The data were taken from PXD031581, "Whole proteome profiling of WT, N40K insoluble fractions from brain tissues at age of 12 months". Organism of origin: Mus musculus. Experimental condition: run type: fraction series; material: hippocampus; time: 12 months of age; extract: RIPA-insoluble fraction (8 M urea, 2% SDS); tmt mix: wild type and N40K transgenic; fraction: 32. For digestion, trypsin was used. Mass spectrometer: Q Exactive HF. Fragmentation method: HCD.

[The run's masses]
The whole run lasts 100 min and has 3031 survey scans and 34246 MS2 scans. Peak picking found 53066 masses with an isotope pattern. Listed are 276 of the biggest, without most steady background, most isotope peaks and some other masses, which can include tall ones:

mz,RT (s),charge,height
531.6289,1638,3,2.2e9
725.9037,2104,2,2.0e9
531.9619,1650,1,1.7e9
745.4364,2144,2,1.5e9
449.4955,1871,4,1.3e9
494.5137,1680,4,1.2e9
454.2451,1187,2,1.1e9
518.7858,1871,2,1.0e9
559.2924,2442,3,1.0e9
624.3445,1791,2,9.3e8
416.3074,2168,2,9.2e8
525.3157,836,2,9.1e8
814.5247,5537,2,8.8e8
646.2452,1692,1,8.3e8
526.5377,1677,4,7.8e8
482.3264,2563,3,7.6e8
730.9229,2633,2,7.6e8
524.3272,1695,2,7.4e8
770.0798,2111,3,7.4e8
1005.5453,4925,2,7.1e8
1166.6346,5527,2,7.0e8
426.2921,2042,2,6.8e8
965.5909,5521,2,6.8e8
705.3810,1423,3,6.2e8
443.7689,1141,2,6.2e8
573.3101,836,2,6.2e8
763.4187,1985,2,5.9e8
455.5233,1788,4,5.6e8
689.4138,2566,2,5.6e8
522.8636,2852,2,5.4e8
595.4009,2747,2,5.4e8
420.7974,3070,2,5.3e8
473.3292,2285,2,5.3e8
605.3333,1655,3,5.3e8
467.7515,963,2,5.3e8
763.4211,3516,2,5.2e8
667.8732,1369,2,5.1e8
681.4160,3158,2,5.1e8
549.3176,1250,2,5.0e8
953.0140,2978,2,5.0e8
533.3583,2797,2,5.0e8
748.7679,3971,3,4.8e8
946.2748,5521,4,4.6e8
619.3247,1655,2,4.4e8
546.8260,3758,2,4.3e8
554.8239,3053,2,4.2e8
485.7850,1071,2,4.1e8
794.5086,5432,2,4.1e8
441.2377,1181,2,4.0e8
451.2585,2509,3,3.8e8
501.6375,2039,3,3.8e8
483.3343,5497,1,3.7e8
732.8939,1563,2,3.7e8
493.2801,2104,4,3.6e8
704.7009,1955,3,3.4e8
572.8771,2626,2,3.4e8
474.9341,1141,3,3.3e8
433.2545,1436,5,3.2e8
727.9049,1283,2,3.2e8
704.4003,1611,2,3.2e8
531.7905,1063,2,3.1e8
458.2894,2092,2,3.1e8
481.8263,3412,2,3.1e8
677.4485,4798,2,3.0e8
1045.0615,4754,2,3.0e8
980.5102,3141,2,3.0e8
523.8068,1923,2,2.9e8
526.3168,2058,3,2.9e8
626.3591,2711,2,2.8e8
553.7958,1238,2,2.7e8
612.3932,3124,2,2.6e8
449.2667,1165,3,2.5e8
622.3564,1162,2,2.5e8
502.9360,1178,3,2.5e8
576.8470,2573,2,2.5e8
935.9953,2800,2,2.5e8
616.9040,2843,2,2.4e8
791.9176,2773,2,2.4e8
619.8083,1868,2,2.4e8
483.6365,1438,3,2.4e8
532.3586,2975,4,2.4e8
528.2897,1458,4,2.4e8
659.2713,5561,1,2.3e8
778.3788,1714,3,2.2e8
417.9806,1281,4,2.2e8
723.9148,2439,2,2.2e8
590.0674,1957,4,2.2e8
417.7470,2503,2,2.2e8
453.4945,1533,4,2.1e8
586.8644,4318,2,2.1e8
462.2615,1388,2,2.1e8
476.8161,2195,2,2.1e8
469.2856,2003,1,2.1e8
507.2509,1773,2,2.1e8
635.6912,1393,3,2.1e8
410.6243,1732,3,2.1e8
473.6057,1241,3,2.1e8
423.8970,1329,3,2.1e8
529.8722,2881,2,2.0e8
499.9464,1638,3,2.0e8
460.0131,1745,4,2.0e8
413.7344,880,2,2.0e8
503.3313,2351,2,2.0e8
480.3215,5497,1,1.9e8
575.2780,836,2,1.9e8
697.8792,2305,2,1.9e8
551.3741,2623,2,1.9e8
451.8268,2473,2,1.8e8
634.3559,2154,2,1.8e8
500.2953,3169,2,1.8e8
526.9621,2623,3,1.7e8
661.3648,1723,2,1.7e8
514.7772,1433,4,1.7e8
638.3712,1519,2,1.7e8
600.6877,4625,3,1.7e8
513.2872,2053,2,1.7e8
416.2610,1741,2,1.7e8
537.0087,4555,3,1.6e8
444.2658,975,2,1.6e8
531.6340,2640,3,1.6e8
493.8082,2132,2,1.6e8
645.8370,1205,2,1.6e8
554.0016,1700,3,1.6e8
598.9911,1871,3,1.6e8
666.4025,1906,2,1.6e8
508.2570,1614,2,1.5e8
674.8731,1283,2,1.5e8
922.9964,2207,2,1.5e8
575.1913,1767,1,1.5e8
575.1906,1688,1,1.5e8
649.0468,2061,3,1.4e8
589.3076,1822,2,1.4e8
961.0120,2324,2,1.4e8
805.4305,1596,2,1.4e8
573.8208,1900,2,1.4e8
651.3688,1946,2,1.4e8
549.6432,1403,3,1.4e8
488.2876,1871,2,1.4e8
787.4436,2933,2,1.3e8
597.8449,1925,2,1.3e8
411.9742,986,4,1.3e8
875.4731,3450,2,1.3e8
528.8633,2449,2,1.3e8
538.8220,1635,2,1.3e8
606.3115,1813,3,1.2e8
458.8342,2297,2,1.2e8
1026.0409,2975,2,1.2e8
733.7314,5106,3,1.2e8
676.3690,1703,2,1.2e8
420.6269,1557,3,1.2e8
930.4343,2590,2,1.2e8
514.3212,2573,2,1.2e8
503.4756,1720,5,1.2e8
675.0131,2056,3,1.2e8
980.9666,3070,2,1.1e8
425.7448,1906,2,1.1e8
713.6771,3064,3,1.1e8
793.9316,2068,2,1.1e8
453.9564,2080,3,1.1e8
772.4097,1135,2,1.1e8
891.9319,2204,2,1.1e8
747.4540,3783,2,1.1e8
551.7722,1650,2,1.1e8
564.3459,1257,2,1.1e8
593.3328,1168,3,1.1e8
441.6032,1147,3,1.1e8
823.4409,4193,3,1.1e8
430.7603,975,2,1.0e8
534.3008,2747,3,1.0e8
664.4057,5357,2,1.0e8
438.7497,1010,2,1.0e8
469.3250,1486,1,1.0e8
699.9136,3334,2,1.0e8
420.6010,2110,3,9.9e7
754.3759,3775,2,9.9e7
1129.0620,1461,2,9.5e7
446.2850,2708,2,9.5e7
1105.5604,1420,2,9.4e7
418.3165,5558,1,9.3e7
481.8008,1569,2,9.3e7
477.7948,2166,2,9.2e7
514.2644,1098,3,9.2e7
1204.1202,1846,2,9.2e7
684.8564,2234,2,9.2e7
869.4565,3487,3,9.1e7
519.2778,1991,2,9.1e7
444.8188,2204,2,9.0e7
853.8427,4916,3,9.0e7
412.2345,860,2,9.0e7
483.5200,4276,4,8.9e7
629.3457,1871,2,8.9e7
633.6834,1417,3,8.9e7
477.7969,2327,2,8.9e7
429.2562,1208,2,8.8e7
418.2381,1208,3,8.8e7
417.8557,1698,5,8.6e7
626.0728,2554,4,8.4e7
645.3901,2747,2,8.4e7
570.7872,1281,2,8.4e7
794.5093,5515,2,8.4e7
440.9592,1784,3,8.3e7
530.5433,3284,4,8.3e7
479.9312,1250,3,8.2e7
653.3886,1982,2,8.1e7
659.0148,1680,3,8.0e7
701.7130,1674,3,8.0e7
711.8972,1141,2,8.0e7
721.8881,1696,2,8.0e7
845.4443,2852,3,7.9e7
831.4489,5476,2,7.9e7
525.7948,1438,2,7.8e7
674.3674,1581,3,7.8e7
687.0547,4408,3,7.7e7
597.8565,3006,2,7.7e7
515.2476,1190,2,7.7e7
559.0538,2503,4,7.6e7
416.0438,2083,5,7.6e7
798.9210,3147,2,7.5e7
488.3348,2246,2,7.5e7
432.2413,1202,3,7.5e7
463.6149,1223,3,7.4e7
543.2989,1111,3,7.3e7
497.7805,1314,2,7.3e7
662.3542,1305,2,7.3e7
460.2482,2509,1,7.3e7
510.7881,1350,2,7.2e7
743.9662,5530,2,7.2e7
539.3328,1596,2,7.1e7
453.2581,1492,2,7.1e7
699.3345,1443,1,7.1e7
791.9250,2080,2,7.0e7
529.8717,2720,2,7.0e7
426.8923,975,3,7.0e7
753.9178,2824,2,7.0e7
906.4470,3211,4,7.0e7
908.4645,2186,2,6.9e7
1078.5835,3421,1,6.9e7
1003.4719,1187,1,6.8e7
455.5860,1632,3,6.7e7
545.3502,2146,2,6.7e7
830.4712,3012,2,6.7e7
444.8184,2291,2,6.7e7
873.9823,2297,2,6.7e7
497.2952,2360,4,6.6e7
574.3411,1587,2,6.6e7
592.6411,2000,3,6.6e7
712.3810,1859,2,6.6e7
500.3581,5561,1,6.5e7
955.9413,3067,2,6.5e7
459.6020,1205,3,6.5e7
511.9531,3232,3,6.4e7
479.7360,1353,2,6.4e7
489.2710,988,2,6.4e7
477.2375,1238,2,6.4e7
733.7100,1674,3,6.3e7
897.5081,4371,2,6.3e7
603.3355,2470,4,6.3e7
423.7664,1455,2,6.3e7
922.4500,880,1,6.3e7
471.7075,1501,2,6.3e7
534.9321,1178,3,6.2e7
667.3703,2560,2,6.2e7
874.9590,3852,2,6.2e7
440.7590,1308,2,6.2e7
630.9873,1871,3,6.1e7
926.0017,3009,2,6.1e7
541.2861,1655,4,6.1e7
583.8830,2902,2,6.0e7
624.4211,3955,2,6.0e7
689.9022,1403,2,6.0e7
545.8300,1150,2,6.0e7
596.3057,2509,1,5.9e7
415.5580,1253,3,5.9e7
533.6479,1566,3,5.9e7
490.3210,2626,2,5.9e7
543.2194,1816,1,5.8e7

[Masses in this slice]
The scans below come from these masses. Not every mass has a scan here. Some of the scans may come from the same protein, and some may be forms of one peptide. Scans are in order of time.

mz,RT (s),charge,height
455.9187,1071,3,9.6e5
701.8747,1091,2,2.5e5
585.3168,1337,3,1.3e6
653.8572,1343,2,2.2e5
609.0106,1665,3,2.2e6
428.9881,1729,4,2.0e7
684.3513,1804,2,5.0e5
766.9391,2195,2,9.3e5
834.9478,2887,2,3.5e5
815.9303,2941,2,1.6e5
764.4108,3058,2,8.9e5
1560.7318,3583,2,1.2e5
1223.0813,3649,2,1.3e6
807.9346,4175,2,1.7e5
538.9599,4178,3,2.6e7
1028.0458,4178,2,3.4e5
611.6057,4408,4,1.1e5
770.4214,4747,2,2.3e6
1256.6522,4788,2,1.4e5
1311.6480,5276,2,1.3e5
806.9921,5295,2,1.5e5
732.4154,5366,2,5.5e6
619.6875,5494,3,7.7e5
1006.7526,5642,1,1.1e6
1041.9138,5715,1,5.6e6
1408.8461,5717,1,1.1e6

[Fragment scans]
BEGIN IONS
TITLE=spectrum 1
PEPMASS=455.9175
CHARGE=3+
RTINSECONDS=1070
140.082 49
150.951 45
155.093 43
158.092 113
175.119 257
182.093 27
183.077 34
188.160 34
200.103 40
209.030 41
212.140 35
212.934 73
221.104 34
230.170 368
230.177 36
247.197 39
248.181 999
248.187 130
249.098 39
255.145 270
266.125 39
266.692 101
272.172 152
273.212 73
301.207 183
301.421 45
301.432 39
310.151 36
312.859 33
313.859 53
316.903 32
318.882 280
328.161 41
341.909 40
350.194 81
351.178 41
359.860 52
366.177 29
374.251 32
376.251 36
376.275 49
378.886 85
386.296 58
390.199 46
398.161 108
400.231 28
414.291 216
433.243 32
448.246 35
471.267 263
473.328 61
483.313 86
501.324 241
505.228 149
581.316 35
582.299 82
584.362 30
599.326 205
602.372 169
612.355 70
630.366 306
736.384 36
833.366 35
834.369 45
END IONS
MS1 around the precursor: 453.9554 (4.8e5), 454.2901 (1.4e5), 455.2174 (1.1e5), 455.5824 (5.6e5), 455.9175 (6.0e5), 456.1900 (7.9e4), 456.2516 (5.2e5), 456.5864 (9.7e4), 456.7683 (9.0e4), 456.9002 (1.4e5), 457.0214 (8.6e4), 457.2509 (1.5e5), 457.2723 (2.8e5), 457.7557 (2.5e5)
Leading candidate: [TMT6plex]-ALSEHQAQPR
How sure: 0.90
From: Fibrinogen C domain-containing protein 1 (Fibcd1, A2AV25)
What each peak is: 158.09 = y1-NH3, 175.12 = y1, 200.10 = int. QA, 230.17 = whole tag, 255.15 = y2-NH3, 266.13 = int. HQ, 272.17 = y2, 273.21 = a1, 301.21 = b1, 328.16 = int. QAQ, 386.30 = a2, 400.23 = y3, 414.29 = b2, 448.25 = b6 2+, 471.27 = y4, 473.33 = a3, 483.31 = b3-H2O, 501.32 = b3, 582.30 = y5-NH3, 599.33 = y5, 602.37 = a4, 612.36 = b4-H2O, 630.37 = b4, 736.38 = y6

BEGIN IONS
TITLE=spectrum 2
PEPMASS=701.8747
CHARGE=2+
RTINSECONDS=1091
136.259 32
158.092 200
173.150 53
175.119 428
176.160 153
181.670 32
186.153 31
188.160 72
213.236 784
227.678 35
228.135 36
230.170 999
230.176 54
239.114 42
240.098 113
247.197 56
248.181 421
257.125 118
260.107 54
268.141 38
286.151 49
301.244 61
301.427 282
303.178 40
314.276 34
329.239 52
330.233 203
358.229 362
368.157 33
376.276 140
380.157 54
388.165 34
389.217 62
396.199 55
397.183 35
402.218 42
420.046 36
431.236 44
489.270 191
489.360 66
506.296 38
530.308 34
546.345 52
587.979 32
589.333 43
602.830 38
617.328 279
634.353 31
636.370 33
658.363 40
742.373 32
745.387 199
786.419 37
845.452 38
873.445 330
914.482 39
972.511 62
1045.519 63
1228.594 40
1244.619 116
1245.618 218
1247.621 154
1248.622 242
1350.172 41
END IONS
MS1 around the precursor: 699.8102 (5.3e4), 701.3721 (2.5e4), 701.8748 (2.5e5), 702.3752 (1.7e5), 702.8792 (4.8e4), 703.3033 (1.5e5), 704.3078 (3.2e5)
Leading candidate: [TMT6plex]-QMQQQVQQR
How sure: 0.99
From: Nuclear receptor coactivator 2 (Ncoa2, Q61026)
What each peak is: 158.09 = y1-NH3, 175.12 = y1, 230.17 = whole tag, 286.15 = y2-NH3, 303.18 = y2, 330.23 = a1, 358.23 = b1, 388.17 = int. MQQ, 431.24 = y3, 489.27 = b2, 530.31 = y4, 589.33 = a3, 617.33 = b3, 658.36 = y5, 745.39 = b4, 786.42 = y6, 845.45 = a5, 873.45 = b5, 914.48 = y7, 972.51 = b6, 1045.52 = y8

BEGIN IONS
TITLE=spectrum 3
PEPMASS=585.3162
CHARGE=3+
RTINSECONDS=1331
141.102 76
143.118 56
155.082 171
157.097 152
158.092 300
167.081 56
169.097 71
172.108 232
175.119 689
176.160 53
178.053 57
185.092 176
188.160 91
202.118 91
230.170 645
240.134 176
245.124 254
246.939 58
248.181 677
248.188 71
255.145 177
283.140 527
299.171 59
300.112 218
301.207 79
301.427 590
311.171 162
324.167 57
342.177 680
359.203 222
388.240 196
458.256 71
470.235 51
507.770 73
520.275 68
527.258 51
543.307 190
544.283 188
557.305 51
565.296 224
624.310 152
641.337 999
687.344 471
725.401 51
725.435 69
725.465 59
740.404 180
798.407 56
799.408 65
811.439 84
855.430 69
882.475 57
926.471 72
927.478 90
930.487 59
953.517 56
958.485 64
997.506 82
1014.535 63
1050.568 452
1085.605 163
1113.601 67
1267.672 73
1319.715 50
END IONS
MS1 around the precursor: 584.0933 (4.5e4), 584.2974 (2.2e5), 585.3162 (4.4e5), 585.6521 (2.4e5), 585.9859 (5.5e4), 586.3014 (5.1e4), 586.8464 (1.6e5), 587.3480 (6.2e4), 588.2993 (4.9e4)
Leading candidate: [TMT6plex]-ASC[Carbamidomethyl]RPAAAVPGQPSR
How sure: 0.99
From: Rho guanine nucleotide exchange factor 17 (Arhgef17, Q80U35)
What each peak is: 141.10 = int. PA-CO, 155.08 = int. PG, 157.10 = int. PS-CO, 158.09 = y1-NH3, 167.08 = int. PS-H2O, 169.10 = int. PA, 175.12 = y1, 185.09 = int. PS, 230.17 = whole tag, 240.13 = int. PAA, 245.12 = y2-NH3, 283.14 = int. PGQ, 301.21 = b1, 311.17 = int. PAAA, 342.18 = y3-NH3, 359.20 = y3, 388.24 = b2, 470.24 = y4-NH3, 507.77 = b8 2+, 520.28 = a3, 527.26 = y5-NH3, 544.28 = y5, 557.31 = b9 2+, 624.31 = y6-NH3, 641.34 = y6, 687.34 = b4-NH3, 740.40 = y7, 811.44 = y8, 855.43 = b6-NH3, 882.48 = y9, 926.47 = b7-NH3, 953.52 = y10, 997.51 = b8-NH3, 1014.54 = b8, 1050.57 = y11, 1085.61 = a9, 1113.60 = b9, 1267.67 = b11

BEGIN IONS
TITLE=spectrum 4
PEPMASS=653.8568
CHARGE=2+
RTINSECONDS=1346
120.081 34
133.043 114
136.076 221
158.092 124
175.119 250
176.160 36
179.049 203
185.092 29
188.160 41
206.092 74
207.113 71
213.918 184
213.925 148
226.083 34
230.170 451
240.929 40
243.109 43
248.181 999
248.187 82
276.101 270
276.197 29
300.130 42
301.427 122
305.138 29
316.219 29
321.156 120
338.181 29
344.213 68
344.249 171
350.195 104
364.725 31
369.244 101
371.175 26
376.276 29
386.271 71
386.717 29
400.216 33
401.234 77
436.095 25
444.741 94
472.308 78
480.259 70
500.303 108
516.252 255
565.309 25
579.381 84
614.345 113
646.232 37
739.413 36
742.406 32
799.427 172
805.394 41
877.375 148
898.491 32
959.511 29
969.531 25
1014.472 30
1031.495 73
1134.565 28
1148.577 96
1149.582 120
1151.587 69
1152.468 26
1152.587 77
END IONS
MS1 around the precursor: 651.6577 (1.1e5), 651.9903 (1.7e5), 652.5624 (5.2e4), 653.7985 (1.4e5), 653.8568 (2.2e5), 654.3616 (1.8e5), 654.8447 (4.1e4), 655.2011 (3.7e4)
Leading candidate: [TMT6plex]-NGVNQGVAYR
How sure: 0.99
From: Set1/Ash2 histone methyltransferase complex subunit ASH2 (Ash2l, Q91X20)
What each peak is: 136.08 = immonium Y, 158.09 = y1-NH3, 175.12 = y1, 230.17 = whole tag, 300.13 = int. NQG, 316.22 = a1, 321.16 = y2-NH3, 338.18 = y2, 344.21 = b1, 401.23 = b2, 472.31 = a3, 500.30 = b3, 565.31 = y5, 614.35 = b4, 742.41 = b5, 799.43 = b6, 898.49 = b7, 969.53 = b8

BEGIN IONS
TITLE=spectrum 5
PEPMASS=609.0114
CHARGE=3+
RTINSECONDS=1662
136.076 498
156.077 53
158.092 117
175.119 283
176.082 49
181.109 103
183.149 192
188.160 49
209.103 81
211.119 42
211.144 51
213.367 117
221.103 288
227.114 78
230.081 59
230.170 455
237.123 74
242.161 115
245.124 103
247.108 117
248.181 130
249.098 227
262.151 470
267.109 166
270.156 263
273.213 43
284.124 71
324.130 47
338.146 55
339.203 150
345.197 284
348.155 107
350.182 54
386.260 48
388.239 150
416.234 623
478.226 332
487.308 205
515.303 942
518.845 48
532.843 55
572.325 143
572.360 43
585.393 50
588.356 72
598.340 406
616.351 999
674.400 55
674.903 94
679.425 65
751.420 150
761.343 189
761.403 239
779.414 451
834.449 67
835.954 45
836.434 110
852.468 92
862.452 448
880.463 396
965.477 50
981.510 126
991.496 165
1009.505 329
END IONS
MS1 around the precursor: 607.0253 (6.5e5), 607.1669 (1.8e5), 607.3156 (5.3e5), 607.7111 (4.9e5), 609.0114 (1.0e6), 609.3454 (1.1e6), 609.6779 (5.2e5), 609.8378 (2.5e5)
Leading candidate: [Acetyl]-ARPIQVK[TMT6plex]PADSESR
How sure: 0.90
From: CUGBP, Elav-like family member 5 (Celf5, A0A5F8MPH2)
What each peak is: 158.09 = y1-NH3, 175.12 = y1, 230.17 = whole tag, 242.16 = a2, 245.12 = y2-NH3, 262.15 = y2, 270.16 = b2, 350.18 = b3-NH3, 478.23 = y4, 532.84 = b7 2+, 572.36 = b8-H2O 2+, 674.40 = b10 2+, 761.34 = y7

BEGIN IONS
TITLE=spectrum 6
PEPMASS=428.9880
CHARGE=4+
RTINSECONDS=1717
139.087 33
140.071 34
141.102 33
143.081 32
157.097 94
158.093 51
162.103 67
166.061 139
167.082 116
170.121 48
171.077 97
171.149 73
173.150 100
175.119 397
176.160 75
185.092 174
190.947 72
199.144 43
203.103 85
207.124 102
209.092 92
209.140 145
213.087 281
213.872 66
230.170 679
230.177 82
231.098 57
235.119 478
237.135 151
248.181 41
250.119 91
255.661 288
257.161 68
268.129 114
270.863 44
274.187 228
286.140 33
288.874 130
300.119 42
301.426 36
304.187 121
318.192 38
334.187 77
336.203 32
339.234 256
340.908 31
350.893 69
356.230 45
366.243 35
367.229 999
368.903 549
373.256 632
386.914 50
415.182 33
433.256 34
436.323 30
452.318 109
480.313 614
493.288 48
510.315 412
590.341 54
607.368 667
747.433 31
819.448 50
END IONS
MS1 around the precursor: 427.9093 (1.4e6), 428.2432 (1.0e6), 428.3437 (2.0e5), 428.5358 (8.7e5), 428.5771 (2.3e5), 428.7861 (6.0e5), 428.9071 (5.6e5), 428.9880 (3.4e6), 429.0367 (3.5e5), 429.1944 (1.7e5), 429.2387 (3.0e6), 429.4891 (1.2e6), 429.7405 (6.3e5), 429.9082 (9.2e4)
Leading candidate: [TMT6plex]-HLPSTEPDPHVVR
How sure: 0.99
From: Heterogeneous nuclear ribonucleoprotein U-like protein 1 (Hnrnpul1, Q8VDM6)
What each peak is: 157.10 = int. PS-CO, 158.09 = y1-NH3, 167.08 = int. PS-H2O, 171.15 = int. VV-CO, 175.12 = y1, 185.09 = int. PS, 199.14 = int. VV, 203.10 = int. TE-CO, 207.12 = int. PH-CO, 209.14 = int. HV-CO, 213.09 = int. PD, 230.17 = whole tag, 231.10 = int. TE, 235.12 = int. PH, 237.14 = int. HV, 255.66 = y4 2+, 257.16 = y2-NH3, 268.13 = int. PST-H2O, 274.19 = y2, 286.14 = int. PST, 304.19 = y5 2+, 334.19 = int. PHV, 336.20 = int. HVV, 339.23 = a1, 356.23 = y3-NH3, 367.23 = b1, 373.26 = y3, 415.18 = int. PSTE, 433.26 = int. PHVV, 452.32 = a2, 480.31 = b2, 493.29 = y4-NH3, 510.32 = y4, 590.34 = y5-NH3, 607.37 = y5, 747.43 = b5-H2O, 819.45 = y7

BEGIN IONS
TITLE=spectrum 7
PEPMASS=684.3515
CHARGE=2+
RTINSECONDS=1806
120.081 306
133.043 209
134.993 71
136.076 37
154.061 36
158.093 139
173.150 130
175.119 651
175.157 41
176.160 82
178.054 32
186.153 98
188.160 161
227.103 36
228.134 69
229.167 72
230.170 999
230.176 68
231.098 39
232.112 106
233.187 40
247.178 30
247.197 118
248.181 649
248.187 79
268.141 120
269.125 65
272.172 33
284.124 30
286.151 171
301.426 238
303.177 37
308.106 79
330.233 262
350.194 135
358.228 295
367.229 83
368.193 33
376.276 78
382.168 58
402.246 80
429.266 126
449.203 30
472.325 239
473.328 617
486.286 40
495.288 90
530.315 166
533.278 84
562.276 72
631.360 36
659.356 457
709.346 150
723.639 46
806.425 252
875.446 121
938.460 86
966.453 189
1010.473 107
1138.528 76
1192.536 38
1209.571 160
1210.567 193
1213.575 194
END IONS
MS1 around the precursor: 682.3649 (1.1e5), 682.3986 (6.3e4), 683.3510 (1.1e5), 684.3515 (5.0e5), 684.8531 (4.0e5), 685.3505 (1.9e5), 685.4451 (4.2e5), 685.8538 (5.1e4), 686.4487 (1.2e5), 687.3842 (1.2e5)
Leading candidate: [TMT6plex]-QATEFC[Carbamidomethyl]VQR
How sure: 0.99
From: Hormone-sensitive lipase (Lipe, P54310)
What each peak is: 120.08 = immonium F, 133.04 = immonium C(cam), 158.09 = y1-NH3, 175.12 = y1, 230.17 = whole tag, 286.15 = y2-NH3, 303.18 = y2, 330.23 = a1, 358.23 = b1, 402.25 = y3, 429.27 = b2, 449.20 = int. ATEF, 530.32 = b3, 562.28 = y4, 631.36 = a4, 659.36 = b4, 709.35 = y5, 806.43 = b5, 938.46 = a6, 966.45 = b6, 1010.47 = y8

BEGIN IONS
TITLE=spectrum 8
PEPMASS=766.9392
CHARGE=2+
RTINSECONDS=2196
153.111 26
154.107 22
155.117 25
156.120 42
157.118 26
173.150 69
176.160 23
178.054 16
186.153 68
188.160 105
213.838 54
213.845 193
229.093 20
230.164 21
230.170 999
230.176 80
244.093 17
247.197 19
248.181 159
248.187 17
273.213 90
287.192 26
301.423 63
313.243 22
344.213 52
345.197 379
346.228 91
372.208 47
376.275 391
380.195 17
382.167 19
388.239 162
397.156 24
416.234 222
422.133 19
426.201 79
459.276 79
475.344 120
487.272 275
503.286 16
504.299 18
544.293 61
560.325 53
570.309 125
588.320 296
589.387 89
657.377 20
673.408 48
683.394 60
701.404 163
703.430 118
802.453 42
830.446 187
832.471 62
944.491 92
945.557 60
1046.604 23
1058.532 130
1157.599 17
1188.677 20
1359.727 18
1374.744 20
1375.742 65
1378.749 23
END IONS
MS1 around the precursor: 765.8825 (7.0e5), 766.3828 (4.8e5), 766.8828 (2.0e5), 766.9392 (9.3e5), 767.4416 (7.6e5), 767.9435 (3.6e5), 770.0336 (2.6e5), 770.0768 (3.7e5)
Leading candidate: [TMT6plex]-DAATLENNVK[TMT6plex]
How sure: 0.99
From: FAD-dependent oxidoreductase domain-containing protein 1 (Foxred1, Q3TQB2)
What each peak is: 229.09 = int. NN, 230.17 = whole tag, 244.09 = int. EN, 345.20 = b1, 376.28 = y1, 388.24 = a2, 416.23 = b2, 459.28 = a3, 475.34 = y2, 487.27 = b3, 560.33 = a4, 570.31 = b4-H2O, 588.32 = b4, 589.39 = y3, 673.41 = a5, 683.39 = b5-H2O, 701.40 = b5, 703.43 = y4, 802.45 = a6, 830.45 = b6, 832.47 = y5, 944.49 = b7, 945.56 = y6, 1046.60 = y7, 1058.53 = b8, 1157.60 = b9, 1188.68 = y9

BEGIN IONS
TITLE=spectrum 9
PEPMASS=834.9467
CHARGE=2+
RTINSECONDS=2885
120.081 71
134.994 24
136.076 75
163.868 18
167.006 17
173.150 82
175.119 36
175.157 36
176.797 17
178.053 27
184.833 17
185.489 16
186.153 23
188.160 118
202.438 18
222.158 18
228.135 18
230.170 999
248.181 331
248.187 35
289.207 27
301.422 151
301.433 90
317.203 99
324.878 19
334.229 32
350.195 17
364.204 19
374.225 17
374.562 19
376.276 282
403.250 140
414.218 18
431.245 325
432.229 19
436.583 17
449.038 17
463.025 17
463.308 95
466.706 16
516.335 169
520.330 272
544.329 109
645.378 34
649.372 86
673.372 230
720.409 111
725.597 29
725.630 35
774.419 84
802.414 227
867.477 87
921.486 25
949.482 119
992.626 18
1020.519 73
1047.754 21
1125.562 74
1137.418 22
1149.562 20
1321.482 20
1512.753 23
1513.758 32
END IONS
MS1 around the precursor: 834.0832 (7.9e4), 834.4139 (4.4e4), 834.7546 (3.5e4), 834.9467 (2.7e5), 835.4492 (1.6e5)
Leading candidate: [TMT6plex]-SNIEEFAEGSK[TMT6plex]
How sure: 0.99
From: Heterogeneous nuclear ribonucleoprotein D-like (Hnrnpdl, D3YTQ3)
What each peak is: 120.08 = immonium F, 228.14 = int. NI, 230.17 = whole tag, 289.21 = a1, 317.20 = b1, 376.28 = y1, 403.25 = a2, 414.22 = b2-NH3, 431.25 = b2, 463.31 = y2, 516.34 = a3, 520.33 = y3, 544.33 = b3, 645.38 = a4, 649.37 = y4, 673.37 = b4, 720.41 = y5, 774.42 = a5, 802.41 = b5, 867.48 = y6, 921.49 = a6, 949.48 = b6, 1020.52 = b7, 1125.56 = y8, 1149.56 = b8

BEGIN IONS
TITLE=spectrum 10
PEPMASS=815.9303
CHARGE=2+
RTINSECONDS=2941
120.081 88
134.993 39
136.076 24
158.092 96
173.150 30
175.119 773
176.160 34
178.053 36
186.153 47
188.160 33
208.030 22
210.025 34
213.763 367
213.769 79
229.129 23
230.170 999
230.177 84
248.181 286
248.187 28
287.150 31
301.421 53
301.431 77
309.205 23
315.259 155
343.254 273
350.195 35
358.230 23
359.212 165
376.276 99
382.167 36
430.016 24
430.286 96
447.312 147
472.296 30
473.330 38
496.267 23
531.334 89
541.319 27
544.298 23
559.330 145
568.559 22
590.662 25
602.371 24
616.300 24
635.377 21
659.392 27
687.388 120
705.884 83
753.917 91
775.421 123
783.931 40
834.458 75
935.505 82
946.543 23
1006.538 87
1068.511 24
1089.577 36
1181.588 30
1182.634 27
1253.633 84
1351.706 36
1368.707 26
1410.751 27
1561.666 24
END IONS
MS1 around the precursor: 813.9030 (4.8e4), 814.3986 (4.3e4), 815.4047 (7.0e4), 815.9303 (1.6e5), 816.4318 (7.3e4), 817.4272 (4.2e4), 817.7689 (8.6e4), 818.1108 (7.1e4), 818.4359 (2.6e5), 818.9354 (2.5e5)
Leading candidate: [TMT6plex]-ISEQFTAM[Oxidation]FRR
How sure: 0.99
From: Tubulin beta-4A chain (Tubb4a, Q9D6F9) (or a close relative)
What each peak is: 120.08 = immonium F, 158.09 = y1-NH3, 175.12 = y1, 230.17 = whole tag, 315.26 = a1, 343.25 = b1, 430.29 = b2, 531.33 = a3, 541.32 = b3-H2O, 559.33 = b3, 659.39 = a4, 687.39 = b4, 783.93 = p-CH4SO 2+, 834.46 = b5, 935.51 = b6, 1006.54 = b7, 1089.58 = b8-CH4SO

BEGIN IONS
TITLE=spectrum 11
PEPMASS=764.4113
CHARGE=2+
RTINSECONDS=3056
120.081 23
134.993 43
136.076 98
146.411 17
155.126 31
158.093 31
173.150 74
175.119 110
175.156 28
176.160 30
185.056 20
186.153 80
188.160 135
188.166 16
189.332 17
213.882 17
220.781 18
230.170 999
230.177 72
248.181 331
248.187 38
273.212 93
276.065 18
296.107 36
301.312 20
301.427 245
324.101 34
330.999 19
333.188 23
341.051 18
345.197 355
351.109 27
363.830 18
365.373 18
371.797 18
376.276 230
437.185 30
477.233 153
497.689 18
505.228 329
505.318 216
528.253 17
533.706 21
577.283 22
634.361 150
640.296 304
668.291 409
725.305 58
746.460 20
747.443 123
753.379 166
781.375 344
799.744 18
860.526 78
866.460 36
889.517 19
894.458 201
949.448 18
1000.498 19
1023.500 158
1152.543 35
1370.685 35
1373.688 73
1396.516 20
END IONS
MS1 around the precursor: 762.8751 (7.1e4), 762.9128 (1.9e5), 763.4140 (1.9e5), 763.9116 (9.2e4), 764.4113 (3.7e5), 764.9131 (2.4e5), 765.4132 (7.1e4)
Leading candidate: [TMT6plex]-DC[Carbamidomethyl]YLLEEK[TMT6plex]
How sure: 0.99
From: Afadin- and alpha-actinin-binding protein (Ssx2ip, Q8VC66)
What each peak is: 136.08 = immonium Y, 230.17 = whole tag, 296.11 = int. C[Carbamidomethyl]Y-CO, 324.10 = int. C[Carbamidomethyl]Y, 345.20 = b1, 376.28 = y1, 437.19 = int. C[Carbamidomethyl]YL, 477.23 = a2, 505.23 = b2, 505.32 = y2, 634.36 = y3, 640.30 = a3, 668.29 = b3, 747.44 = y4, 753.38 = a4, 781.38 = b4, 860.53 = y5, 866.46 = a5, 894.46 = b5, 1023.50 = b6, 1152.54 = b7

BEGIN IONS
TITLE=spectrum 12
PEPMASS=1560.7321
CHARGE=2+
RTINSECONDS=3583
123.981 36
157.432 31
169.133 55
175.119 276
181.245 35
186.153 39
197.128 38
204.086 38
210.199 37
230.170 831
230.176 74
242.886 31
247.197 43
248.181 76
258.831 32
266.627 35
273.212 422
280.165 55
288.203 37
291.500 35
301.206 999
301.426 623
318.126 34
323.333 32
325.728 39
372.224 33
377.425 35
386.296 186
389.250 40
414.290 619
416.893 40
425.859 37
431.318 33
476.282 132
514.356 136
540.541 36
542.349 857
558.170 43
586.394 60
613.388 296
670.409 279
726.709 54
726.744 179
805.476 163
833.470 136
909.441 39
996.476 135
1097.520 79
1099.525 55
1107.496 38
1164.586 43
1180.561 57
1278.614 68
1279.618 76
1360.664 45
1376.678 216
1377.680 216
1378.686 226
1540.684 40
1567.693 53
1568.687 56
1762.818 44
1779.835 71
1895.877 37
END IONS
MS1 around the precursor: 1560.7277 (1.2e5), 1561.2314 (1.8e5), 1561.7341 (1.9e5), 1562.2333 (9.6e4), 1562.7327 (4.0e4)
Leading candidate: [TMT6plex]-AIQAGYSQDDEC[Carbamidomethyl]IPVM[Oxidation]TSSNMTSTIR
How sure: 0.98
From: Disks large-associated protein 2 (Dlgap2, Q8BJ42)
What each peak is: 169.13 = int. PV-CO, 175.12 = y1, 197.13 = int. PV, 230.17 = whole tag, 273.21 = a1, 288.20 = y2, 301.21 = b1, 372.22 = y3-NH3, 386.30 = a2, 389.25 = y3, 414.29 = b2, 476.28 = y4, 514.36 = a3, 542.35 = b3, 613.39 = b4, 670.41 = b5, 805.48 = a6, 833.47 = b6, 909.44 = y8, 996.48 = y9, 1097.52 = y10, 1180.56 = y11-CH4SO, 1278.61 = b10, 1279.62 = b10 isotope, 1376.68 = y13-CH4SO, 1377.68 = y13-CH4SO isotope, 1378.69 = y13-CH4SO 2nd isotope, 1567.69 = b12, 1568.69 = b12 isotope

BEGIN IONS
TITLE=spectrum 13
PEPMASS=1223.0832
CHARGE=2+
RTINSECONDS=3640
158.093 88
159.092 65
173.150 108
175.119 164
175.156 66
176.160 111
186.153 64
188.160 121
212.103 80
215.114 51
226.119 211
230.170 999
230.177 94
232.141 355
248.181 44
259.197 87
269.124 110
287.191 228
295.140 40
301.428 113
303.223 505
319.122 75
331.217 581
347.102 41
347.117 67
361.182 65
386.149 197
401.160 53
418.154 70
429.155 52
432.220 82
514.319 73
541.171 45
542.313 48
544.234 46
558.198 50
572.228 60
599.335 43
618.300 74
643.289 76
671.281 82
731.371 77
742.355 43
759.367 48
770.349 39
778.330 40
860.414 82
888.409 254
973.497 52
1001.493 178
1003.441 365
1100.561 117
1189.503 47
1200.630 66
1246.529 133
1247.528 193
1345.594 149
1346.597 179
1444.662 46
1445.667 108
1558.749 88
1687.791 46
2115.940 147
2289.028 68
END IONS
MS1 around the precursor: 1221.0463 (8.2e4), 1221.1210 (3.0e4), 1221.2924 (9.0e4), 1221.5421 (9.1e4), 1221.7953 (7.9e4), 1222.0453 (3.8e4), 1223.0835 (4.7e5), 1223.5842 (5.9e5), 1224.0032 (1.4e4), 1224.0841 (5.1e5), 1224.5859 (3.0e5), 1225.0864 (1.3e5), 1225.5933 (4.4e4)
Leading candidate: [TMT6plex]-TPNGC[Carbamidomethyl]ELVVGGEPQC[Carbamidomethyl]WAEGR
How sure: 0.99
From: Aspartate beta-hydroxylase domain-containing protein 2 (Asphd2, Q80VP9)
What each peak is: 158.09 = y1-NH3, 159.09 = immonium W, 175.12 = y1, 212.10 = int. PN, 215.11 = y2-NH3, 226.12 = int. PQ, 230.17 = whole tag, 232.14 = y2, 269.12 = int. PNG, 303.22 = a1, 319.12 = int. C[Carbamidomethyl]W-CO, 331.22 = b1, 347.10 = int. GC[Carbamidomethyl]E, 347.12 = int. C[Carbamidomethyl]W, 361.18 = y3, 386.15 = int. PQC[Carbamidomethyl], 418.15 = int. C[Carbamidomethyl]WA, 429.16 = int. PNGC[Carbamidomethyl], 432.22 = y4, 514.32 = a3, 542.31 = b3, 558.20 = int. PNGC[Carbamidomethyl]E, 572.23 = int. PQC[Carbamidomethyl]W, 599.34 = b4, 618.30 = y5, 671.28 = int. PNGC[Carbamidomethyl]EL, 731.37 = a5, 759.37 = b5, 778.33 = y6, 860.41 = a6, 888.41 = b6, 973.50 = a7, 1001.49 = b7, 1003.44 = y8, 1100.56 = b8, 1189.50 = y10, 1246.53 = y11, 1247.53 = y11 isotope, 1345.59 = y12, 1346.60 = y12 isotope, 1444.66 = y13

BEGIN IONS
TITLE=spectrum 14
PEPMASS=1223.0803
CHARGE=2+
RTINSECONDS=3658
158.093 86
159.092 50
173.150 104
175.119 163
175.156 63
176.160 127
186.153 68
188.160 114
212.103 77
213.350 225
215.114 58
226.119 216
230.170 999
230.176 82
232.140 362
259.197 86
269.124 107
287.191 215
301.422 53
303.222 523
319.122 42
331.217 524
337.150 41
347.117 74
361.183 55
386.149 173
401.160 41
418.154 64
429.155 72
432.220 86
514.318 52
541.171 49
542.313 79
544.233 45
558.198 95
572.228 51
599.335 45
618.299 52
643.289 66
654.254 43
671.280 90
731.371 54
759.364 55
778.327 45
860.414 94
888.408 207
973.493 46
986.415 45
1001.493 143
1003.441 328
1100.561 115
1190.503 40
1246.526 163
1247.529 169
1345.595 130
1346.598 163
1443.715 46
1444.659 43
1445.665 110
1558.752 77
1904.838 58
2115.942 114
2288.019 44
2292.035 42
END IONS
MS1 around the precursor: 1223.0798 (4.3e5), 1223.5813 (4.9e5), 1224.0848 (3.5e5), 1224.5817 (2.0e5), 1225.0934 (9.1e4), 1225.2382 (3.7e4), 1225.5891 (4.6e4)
The same precursor as scan 13 and at about the same time. The peaks in common include scan 13's y3, y4, y5, y6, y8, y11, y12 and y13.
Leading candidate: [TMT6plex]-TPNGC[Carbamidomethyl]ELVVGGEPQC[Carbamidomethyl]WAEGR
How sure: 0.99
From: Aspartate beta-hydroxylase domain-containing protein 2 (Asphd2, Q80VP9)
What each peak is: 158.09 = y1-NH3, 159.09 = immonium W, 175.12 = y1, 212.10 = int. PN, 215.11 = y2-NH3, 226.12 = int. PQ, 230.17 = whole tag, 232.14 = y2, 269.12 = int. PNG, 303.22 = a1, 319.12 = int. C[Carbamidomethyl]W-CO, 331.22 = b1, 347.12 = int. C[Carbamidomethyl]W, 361.18 = y3, 386.15 = int. PQC[Carbamidomethyl], 418.15 = int. C[Carbamidomethyl]WA, 429.16 = int. PNGC[Carbamidomethyl], 432.22 = y4, 514.32 = a3, 542.31 = b3, 558.20 = int. PNGC[Carbamidomethyl]E, 572.23 = int. PQC[Carbamidomethyl]W, 599.34 = b4, 618.30 = y5, 671.28 = int. PNGC[Carbamidomethyl]EL, 731.37 = a5, 759.36 = b5, 778.33 = y6, 860.41 = a6, 888.41 = b6, 973.49 = a7, 986.42 = y8-NH3, 1001.49 = b7, 1003.44 = y8, 1100.56 = b8, 1246.53 = y11, 1247.53 = y11 isotope, 1345.60 = y12, 1346.60 = y12 isotope, 1444.66 = y13

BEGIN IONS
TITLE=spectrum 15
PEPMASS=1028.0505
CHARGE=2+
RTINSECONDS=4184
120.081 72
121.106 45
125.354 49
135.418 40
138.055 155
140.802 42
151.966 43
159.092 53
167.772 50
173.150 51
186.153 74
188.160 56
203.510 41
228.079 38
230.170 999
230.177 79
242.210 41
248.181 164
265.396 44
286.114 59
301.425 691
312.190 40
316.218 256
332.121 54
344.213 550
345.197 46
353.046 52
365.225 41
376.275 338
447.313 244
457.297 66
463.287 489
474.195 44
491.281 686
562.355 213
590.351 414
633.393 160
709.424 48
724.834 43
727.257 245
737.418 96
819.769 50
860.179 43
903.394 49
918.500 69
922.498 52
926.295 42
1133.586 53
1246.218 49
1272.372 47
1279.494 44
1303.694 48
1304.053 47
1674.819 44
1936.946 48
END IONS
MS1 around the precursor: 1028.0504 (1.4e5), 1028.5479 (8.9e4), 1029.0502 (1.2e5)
Leading candidate: [TMT6plex]-NFVFGQSGAGNNWAK[TMT6plex]
How sure: 0.99
From: Tubulin beta-4A chain (Tubb4a, Q9D6F9) (or a close relative)
What each peak is: 120.08 = immonium F, 159.09 = immonium W, 230.17 = whole tag, 286.11 = int. GNN, 316.22 = a1, 344.21 = b1, 376.28 = y1, 447.31 = y2, 463.29 = a2, 491.28 = b2, 562.36 = a3, 590.35 = b3, 633.39 = y3, 709.42 = a4, 737.42 = b4, 918.50 = y6, 922.50 = b6, 1133.59 = y9

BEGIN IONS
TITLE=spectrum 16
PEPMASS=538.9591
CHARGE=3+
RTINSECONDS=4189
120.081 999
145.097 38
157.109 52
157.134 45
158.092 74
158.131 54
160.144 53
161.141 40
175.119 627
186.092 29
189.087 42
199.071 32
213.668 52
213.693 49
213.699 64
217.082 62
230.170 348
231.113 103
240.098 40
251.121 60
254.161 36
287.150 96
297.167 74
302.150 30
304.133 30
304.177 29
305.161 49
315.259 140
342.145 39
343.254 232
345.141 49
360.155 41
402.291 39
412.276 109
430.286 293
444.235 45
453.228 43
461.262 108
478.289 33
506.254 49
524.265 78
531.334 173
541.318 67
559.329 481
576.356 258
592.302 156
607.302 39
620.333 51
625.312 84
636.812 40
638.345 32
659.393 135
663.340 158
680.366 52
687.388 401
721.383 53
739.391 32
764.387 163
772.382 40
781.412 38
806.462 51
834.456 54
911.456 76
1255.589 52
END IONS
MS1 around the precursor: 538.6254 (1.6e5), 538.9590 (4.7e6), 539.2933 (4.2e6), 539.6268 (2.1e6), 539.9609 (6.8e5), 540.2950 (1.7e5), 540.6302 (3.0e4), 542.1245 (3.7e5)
Compared with scan 10, the neutral mass is about 15.99 Da lighter. Recurring here: that scan's b1, b2, b3, b4, b5 and y1.
Leading candidate: [TMT6plex]-ISEQFTAMFRR
How sure: 0.99
From: Tubulin beta-4A chain (Tubb4a, Q9D6F9) (or a close relative)
What each peak is: 120.08 = immonium F, 157.11 = y1-H2O, 158.09 = y1-NH3, 175.12 = y1, 189.09 = int. SE-CO, 199.07 = int. SE-H2O, 217.08 = int. SE, 230.17 = whole tag, 304.13 = int. TAM, 304.18 = int. FR, 315.26 = a1, 343.25 = b1, 345.14 = int. SEQ, 402.29 = a2, 412.28 = b2-H2O, 430.29 = b2, 461.26 = y3-NH3, 478.29 = y3, 506.25 = int. AMFR, 531.33 = a3, 541.32 = b3-H2O, 559.33 = b3, 592.30 = y4-NH3, 636.81 = y10 2+, 659.39 = a4, 663.34 = y5-NH3, 680.37 = y5, 687.39 = b4, 764.39 = y6-NH3, 781.41 = y6, 806.46 = a5, 834.46 = b5, 911.46 = y7-NH3, 1255.59 = y10-NH3

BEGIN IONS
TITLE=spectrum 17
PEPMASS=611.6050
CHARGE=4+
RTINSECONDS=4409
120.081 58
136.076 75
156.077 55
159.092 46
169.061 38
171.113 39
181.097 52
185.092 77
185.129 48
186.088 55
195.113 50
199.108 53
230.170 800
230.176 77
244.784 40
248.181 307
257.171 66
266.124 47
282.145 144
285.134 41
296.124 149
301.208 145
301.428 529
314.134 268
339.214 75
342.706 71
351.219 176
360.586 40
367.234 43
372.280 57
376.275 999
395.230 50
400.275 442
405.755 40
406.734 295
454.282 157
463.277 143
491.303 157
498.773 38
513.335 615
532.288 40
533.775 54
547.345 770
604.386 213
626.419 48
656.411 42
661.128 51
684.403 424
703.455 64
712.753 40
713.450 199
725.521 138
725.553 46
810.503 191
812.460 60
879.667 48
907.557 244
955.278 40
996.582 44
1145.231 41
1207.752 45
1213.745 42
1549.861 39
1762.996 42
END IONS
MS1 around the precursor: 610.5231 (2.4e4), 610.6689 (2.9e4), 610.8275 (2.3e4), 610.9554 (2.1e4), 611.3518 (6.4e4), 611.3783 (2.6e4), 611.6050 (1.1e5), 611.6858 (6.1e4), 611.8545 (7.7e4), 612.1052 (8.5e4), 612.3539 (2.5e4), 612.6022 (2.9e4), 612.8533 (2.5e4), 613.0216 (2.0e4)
Leading candidate: [TMT6plex]-AVFHQLANLPTDPPSIHK[TMT6plex]
How sure: 0.99
From: Protein HID1 (Hid1, Q8R1F6)
What each peak is: 120.08 = immonium F, 171.11 = int. PT-CO, 181.10 = int. PT-H2O, 185.09 = int. PS, 185.13 = int. LA, 186.09 = int. AN, 195.11 = int. PP, 199.11 = int. PT, 230.17 = whole tag, 257.17 = y2 2+, 266.12 = int. HQ, 282.15 = int. PPS, 285.13 = int. FH, 296.12 = int. PTD-H2O, 301.21 = b1, 314.13 = int. PTD, 342.71 = b4 2+, 372.28 = a2, 376.28 = y1, 395.23 = int. PPSI, 400.28 = b2, 405.76 = y5 2+, 406.73 = b5 2+, 454.28 = y6 2+, 463.28 = b6 2+, 513.34 = y2, 532.29 = int. PPSIH, 547.35 = b3, 626.42 = y3, 656.41 = a4, 684.40 = b4, 713.45 = y4, 810.50 = y5, 812.46 = b5, 907.56 = y6, 996.58 = b7

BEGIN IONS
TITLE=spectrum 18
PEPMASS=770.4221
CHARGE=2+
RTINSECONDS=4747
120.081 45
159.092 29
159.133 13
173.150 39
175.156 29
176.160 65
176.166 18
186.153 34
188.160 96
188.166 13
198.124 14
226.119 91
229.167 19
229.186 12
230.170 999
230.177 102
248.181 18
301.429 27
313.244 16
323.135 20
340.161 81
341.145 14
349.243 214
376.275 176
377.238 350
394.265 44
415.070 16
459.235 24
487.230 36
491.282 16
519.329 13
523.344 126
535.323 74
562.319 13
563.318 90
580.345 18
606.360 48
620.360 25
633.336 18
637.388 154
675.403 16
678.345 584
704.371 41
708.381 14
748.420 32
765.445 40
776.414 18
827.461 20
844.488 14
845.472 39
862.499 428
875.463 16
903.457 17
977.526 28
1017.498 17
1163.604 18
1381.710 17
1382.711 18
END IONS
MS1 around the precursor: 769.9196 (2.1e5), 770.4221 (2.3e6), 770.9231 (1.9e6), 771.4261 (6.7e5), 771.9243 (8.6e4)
Leading candidate: [TMT6plex]-FWDPQNFK[TMT6plex]
How sure: 0.99
From: Rho guanine nucleotide exchange factor 17 (Arhgef17, Q80U35)
What each peak is: 120.08 = immonium F, 159.09 = immonium W, 198.12 = int. PQ-CO, 226.12 = int. PQ, 230.17 = whole tag, 340.16 = int. PQN, 341.15 = int. DPQ, 349.24 = a1, 376.28 = y1, 377.24 = b1, 487.23 = int. PQNF, 523.34 = y2, 535.32 = a2, 563.32 = b2, 620.36 = y3-NH3, 637.39 = y3, 678.35 = b3, 748.42 = y4-NH3, 765.45 = y4, 845.47 = y5-NH3, 862.50 = y5, 875.46 = a5, 903.46 = b5, 977.53 = y6, 1017.50 = b6, 1163.60 = y7

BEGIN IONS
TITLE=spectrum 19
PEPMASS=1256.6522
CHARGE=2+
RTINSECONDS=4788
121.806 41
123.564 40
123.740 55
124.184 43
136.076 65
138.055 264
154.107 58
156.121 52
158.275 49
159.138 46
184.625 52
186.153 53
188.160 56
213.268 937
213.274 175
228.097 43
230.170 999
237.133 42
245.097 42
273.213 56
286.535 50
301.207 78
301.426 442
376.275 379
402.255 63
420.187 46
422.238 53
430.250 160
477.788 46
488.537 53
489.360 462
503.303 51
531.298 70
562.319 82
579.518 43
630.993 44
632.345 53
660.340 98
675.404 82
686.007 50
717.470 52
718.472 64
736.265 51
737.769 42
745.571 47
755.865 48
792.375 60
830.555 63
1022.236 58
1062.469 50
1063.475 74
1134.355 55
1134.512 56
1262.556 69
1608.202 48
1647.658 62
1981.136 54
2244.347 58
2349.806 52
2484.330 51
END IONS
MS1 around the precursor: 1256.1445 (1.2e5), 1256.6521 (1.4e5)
Leading candidate: [TMT6plex]-AETEC[Carbamidomethyl]QNAEYQQLLDIK[TMT6plex] isolated at M+1
How sure: 0.98
From: Keratin, type I cytoskeletal 10 (Krt10, P02535) (or a close relative), a common contaminant
What each peak is: 136.08 = immonium Y, 230.17 = whole tag, 273.21 = a1, 301.21 = b1, 376.28 = y1, 402.26 = a2, 420.19 = int. YQQ, 430.25 = b2, 489.36 = y2, 503.30 = a3, 531.30 = b3, 632.35 = a4, 660.34 = b4, 717.47 = y4, 718.47 = y4 isotope, 830.56 = y5, 1062.47 = b7, 1063.48 = b7 isotope, 1262.56 = b9

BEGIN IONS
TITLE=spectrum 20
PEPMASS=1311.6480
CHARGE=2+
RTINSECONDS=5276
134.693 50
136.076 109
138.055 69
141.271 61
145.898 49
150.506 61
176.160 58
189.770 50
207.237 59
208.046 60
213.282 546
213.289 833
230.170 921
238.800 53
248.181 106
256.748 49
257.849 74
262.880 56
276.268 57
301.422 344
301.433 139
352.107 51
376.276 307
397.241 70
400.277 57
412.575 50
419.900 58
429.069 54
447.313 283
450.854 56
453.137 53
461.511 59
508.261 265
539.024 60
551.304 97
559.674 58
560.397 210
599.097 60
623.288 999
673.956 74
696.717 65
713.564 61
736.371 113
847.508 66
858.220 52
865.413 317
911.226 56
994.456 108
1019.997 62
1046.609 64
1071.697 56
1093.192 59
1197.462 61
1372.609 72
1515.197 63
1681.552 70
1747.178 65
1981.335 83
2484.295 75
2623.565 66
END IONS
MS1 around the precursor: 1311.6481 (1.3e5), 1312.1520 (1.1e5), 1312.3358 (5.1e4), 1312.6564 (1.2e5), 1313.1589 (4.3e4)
Leading candidate: [TMT6plex]-YDDIEETNYFQQASELAK[TMT6plex]
How sure: 0.90
From: NADH-ubiquinone oxidoreductase 75 kDa subunit, mitochondrial (Ndufs1, Q91VD9)
What each peak is: 136.08 = immonium Y, 230.17 = whole tag, 376.28 = y1, 447.31 = y2, 508.26 = b2, 560.40 = y3, 623.29 = b3, 736.37 = b4, 847.51 = y6, 865.41 = b5, 994.46 = b6, 1372.61 = b9

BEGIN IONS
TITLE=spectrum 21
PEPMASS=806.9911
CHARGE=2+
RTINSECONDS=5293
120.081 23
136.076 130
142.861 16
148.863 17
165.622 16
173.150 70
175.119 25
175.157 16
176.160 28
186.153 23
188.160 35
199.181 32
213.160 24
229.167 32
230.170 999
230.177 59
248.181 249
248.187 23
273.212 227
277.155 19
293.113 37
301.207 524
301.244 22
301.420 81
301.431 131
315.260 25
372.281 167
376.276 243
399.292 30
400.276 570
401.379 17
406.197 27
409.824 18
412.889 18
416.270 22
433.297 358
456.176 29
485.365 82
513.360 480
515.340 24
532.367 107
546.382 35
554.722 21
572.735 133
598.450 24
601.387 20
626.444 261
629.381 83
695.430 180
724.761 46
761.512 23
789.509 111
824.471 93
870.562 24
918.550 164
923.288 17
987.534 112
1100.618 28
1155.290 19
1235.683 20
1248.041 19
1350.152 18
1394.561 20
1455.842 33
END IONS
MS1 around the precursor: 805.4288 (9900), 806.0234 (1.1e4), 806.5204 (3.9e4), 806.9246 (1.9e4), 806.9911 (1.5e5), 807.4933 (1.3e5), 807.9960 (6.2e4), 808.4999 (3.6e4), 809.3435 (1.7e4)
Leading candidate: [TMT6plex]-AVLLYEYVGK[TMT6plex]
How sure: 0.99
From: Protein NATD1 (Natd1, Q9DBW3)
What each peak is: 136.08 = immonium Y, 213.16 = int. VL, 230.17 = whole tag, 273.21 = a1, 277.16 = int. LY, 293.11 = int. YE, 301.21 = b1, 372.28 = a2, 376.28 = y1, 400.28 = b2, 406.20 = int. LYE, 416.27 = y2-NH3, 433.30 = y2, 456.18 = int. YEY, 485.37 = a3, 513.36 = b3, 515.34 = y3-NH3, 532.37 = y3, 598.45 = a4, 626.44 = b4, 695.43 = y4, 761.51 = a5, 789.51 = b5, 824.47 = y5, 918.55 = b6, 987.53 = y6, 1100.62 = y7

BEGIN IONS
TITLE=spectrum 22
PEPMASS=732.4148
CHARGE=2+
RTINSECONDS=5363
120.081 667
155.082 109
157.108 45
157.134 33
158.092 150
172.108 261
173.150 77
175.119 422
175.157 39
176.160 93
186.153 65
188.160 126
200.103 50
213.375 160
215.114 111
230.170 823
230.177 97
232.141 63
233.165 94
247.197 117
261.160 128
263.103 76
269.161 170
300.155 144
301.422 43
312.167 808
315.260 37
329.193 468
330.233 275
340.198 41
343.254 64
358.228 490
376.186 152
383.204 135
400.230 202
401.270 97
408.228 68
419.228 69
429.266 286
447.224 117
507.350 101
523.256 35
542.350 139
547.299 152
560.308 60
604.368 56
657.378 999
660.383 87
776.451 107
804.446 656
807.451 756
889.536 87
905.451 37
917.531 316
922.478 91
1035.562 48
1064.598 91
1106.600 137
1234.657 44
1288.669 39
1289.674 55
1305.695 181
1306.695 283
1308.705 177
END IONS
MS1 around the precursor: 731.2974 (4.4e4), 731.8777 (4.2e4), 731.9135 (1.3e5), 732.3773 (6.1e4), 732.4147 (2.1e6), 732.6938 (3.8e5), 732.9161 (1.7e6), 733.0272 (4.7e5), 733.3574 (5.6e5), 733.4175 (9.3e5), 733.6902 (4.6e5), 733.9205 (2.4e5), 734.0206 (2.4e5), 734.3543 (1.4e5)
Leading candidate: [TMT6plex]-QALDFIFAPGR
How sure: 0.99
From: Aspartate beta-hydroxylase domain-containing protein 2 (Asphd2, Q80VP9)
What each peak is: 120.08 = immonium F, 155.08 = int. PG, 157.11 = y1-H2O, 158.09 = y1-NH3, 175.12 = y1, 215.11 = y2-NH3, 230.17 = whole tag, 232.14 = y2, 233.17 = int. FI-CO, 261.16 = int. FI, 263.10 = int. DF, 300.16 = int. ALD, 312.17 = y3-NH3, 329.19 = y3, 330.23 = a1, 358.23 = b1, 376.19 = int. LDF, 383.20 = y4-NH3, 400.23 = y4, 401.27 = a2, 408.23 = int. FIF, 429.27 = b2, 447.22 = int. ALDF, 523.26 = int. DFIF, 542.35 = b3, 547.30 = y5, 657.38 = b4, 660.38 = y6, 776.45 = a5, 804.45 = b5, 807.45 = y7, 889.54 = a6, 905.45 = y8-NH3, 917.53 = b6, 922.48 = y8, 1035.56 = y9, 1064.60 = b7, 1106.60 = y10

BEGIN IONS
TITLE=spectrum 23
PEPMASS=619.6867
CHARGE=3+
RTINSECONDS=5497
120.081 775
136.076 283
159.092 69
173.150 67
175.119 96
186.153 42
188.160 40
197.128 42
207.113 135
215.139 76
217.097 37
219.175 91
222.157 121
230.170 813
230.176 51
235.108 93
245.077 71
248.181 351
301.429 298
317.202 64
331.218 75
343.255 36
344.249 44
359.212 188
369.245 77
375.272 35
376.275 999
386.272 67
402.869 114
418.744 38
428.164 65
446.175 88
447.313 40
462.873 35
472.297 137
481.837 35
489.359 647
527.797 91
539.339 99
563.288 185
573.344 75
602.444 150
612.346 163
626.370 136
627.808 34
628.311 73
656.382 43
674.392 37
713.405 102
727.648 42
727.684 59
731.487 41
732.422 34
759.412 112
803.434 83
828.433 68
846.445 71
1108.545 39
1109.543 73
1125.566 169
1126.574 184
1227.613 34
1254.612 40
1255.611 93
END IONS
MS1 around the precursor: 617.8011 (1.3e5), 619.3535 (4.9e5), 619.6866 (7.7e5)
Leading candidate: [TMT6plex]-RWGFSFDEILK[TMT6plex] isolated at M+1
How sure: 0.99
From: Regulator of G-protein signaling 6 (Rgs6, Q9Z2H2)
What each peak is: 120.08 = immonium F, 159.09 = immonium W, 207.11 = int. FS-CO, 217.10 = int. FS-H2O, 230.17 = whole tag, 235.11 = int. FS, 245.08 = int. DE, 376.28 = y1, 386.27 = b1, 489.36 = y2, 563.29 = b7 2+, 602.44 = y3, 612.35 = b3-NH3, 627.81 = b8 2+, 628.31 = b8 2+ isotope, 731.49 = y4, 759.41 = b4-NH3, 846.45 = b5-NH3, 1108.55 = b7-NH3, 1109.54 = b7-NH3 isotope, 1125.57 = b7, 1126.57 = b7 isotope, 1254.61 = b8, 1255.61 = b8 isotope

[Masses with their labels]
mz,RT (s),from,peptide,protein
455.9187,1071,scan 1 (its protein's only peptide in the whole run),[TMT6plex]-ALSEHQAQPR,Fibcd1 (rests on one peptide)
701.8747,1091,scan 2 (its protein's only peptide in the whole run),[TMT6plex]-QMQQQVQQR,Ncoa2 (rests on one peptide)
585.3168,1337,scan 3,[TMT6plex]-ASC[Carbamidomethyl]RPAAAVPGQPSR,Arhgef17
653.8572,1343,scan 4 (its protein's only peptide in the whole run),[TMT6plex]-NGVNQGVAYR,Ash2l (rests on one peptide)
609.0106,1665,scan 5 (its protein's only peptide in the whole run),[Acetyl]-ARPIQVK[TMT6plex]PADSESR,Celf5 (rests on one peptide)
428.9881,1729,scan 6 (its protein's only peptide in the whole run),[TMT6plex]-HLPSTEPDPHVVR,Hnrnpul1 (rests on one peptide)
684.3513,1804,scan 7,[TMT6plex]-QATEFC[Carbamidomethyl]VQR,Lipe
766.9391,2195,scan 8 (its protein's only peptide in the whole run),[TMT6plex]-DAATLENNVK[TMT6plex],Foxred1 (rests on one peptide)
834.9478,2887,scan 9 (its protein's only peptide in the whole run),[TMT6plex]-SNIEEFAEGSK[TMT6plex],Hnrnpdl (rests on one peptide)
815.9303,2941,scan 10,[TMT6plex]-ISEQFTAM[Oxidation]FRR,Tubb4a (or a close relative)
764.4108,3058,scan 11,[TMT6plex]-DC[Carbamidomethyl]YLLEEK[TMT6plex],Ssx2ip
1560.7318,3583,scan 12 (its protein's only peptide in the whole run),[TMT6plex]-AIQAGYSQDDEC[Carbamidomethyl]IPVM[Oxidation]TSSNMTSTIR,Dlgap2 (rests on one peptide)
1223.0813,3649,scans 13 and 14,[TMT6plex]-TPNGC[Carbamidomethyl]ELVVGGEPQC[Carbamidomethyl]WAEGR,Asphd2
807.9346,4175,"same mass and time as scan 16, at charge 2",[TMT6plex]-ISEQFTAMFRR,Tubb4a (or a close relative)
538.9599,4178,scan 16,[TMT6plex]-ISEQFTAMFRR,Tubb4a (or a close relative)
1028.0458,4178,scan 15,[TMT6plex]-NFVFGQSGAGNNWAK[TMT6plex],Tubb4a (or a close relative)
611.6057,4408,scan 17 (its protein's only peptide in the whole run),[TMT6plex]-AVFHQLANLPTDPPSIHK[TMT6plex],Hid1 (rests on one peptide)
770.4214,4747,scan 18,[TMT6plex]-FWDPQNFK[TMT6plex],Arhgef17
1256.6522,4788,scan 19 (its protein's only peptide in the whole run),[TMT6plex]-AETEC[Carbamidomethyl]QNAEYQQLLDIK[TMT6plex] isolated at M+1,"Krt10 (or a close relative), a contaminant (rests on one peptide)"
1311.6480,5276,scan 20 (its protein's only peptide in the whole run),[TMT6plex]-YDDIEETNYFQQASELAK[TMT6plex],Ndufs1 (rests on one peptide)
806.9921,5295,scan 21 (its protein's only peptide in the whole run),[TMT6plex]-AVLLYEYVGK[TMT6plex],Natd1 (rests on one peptide)
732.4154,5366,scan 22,[TMT6plex]-QALDFIFAPGR,Asphd2
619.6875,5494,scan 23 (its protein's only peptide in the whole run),[TMT6plex]-RWGFSFDEILK[TMT6plex] isolated at M+1,Rgs6 (rests on one peptide)
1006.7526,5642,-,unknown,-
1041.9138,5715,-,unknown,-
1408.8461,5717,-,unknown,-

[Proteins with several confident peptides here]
- Scans 3 and 18: 2 peptides of Rho guanine nucleotide exchange factor 17 (Arhgef17, Q80U35). These scans cover residues 42-56 and 1797-1804 of its 2057 residues.
- Scans 10, 15 and 16: 2 peptides of Tubulin beta-4A chain (Tubb4a, Q9D6F9). These scans cover residues 89-103 and 381-391 of its 444 residues. Each could also come from a close relative.
- Scans 13, 14 and 22: 2 peptides of Aspartate beta-hydroxylase domain-containing protein 2 (Asphd2, Q80VP9). These scans cover residues 273-292 and 333-343 of its 343 residues.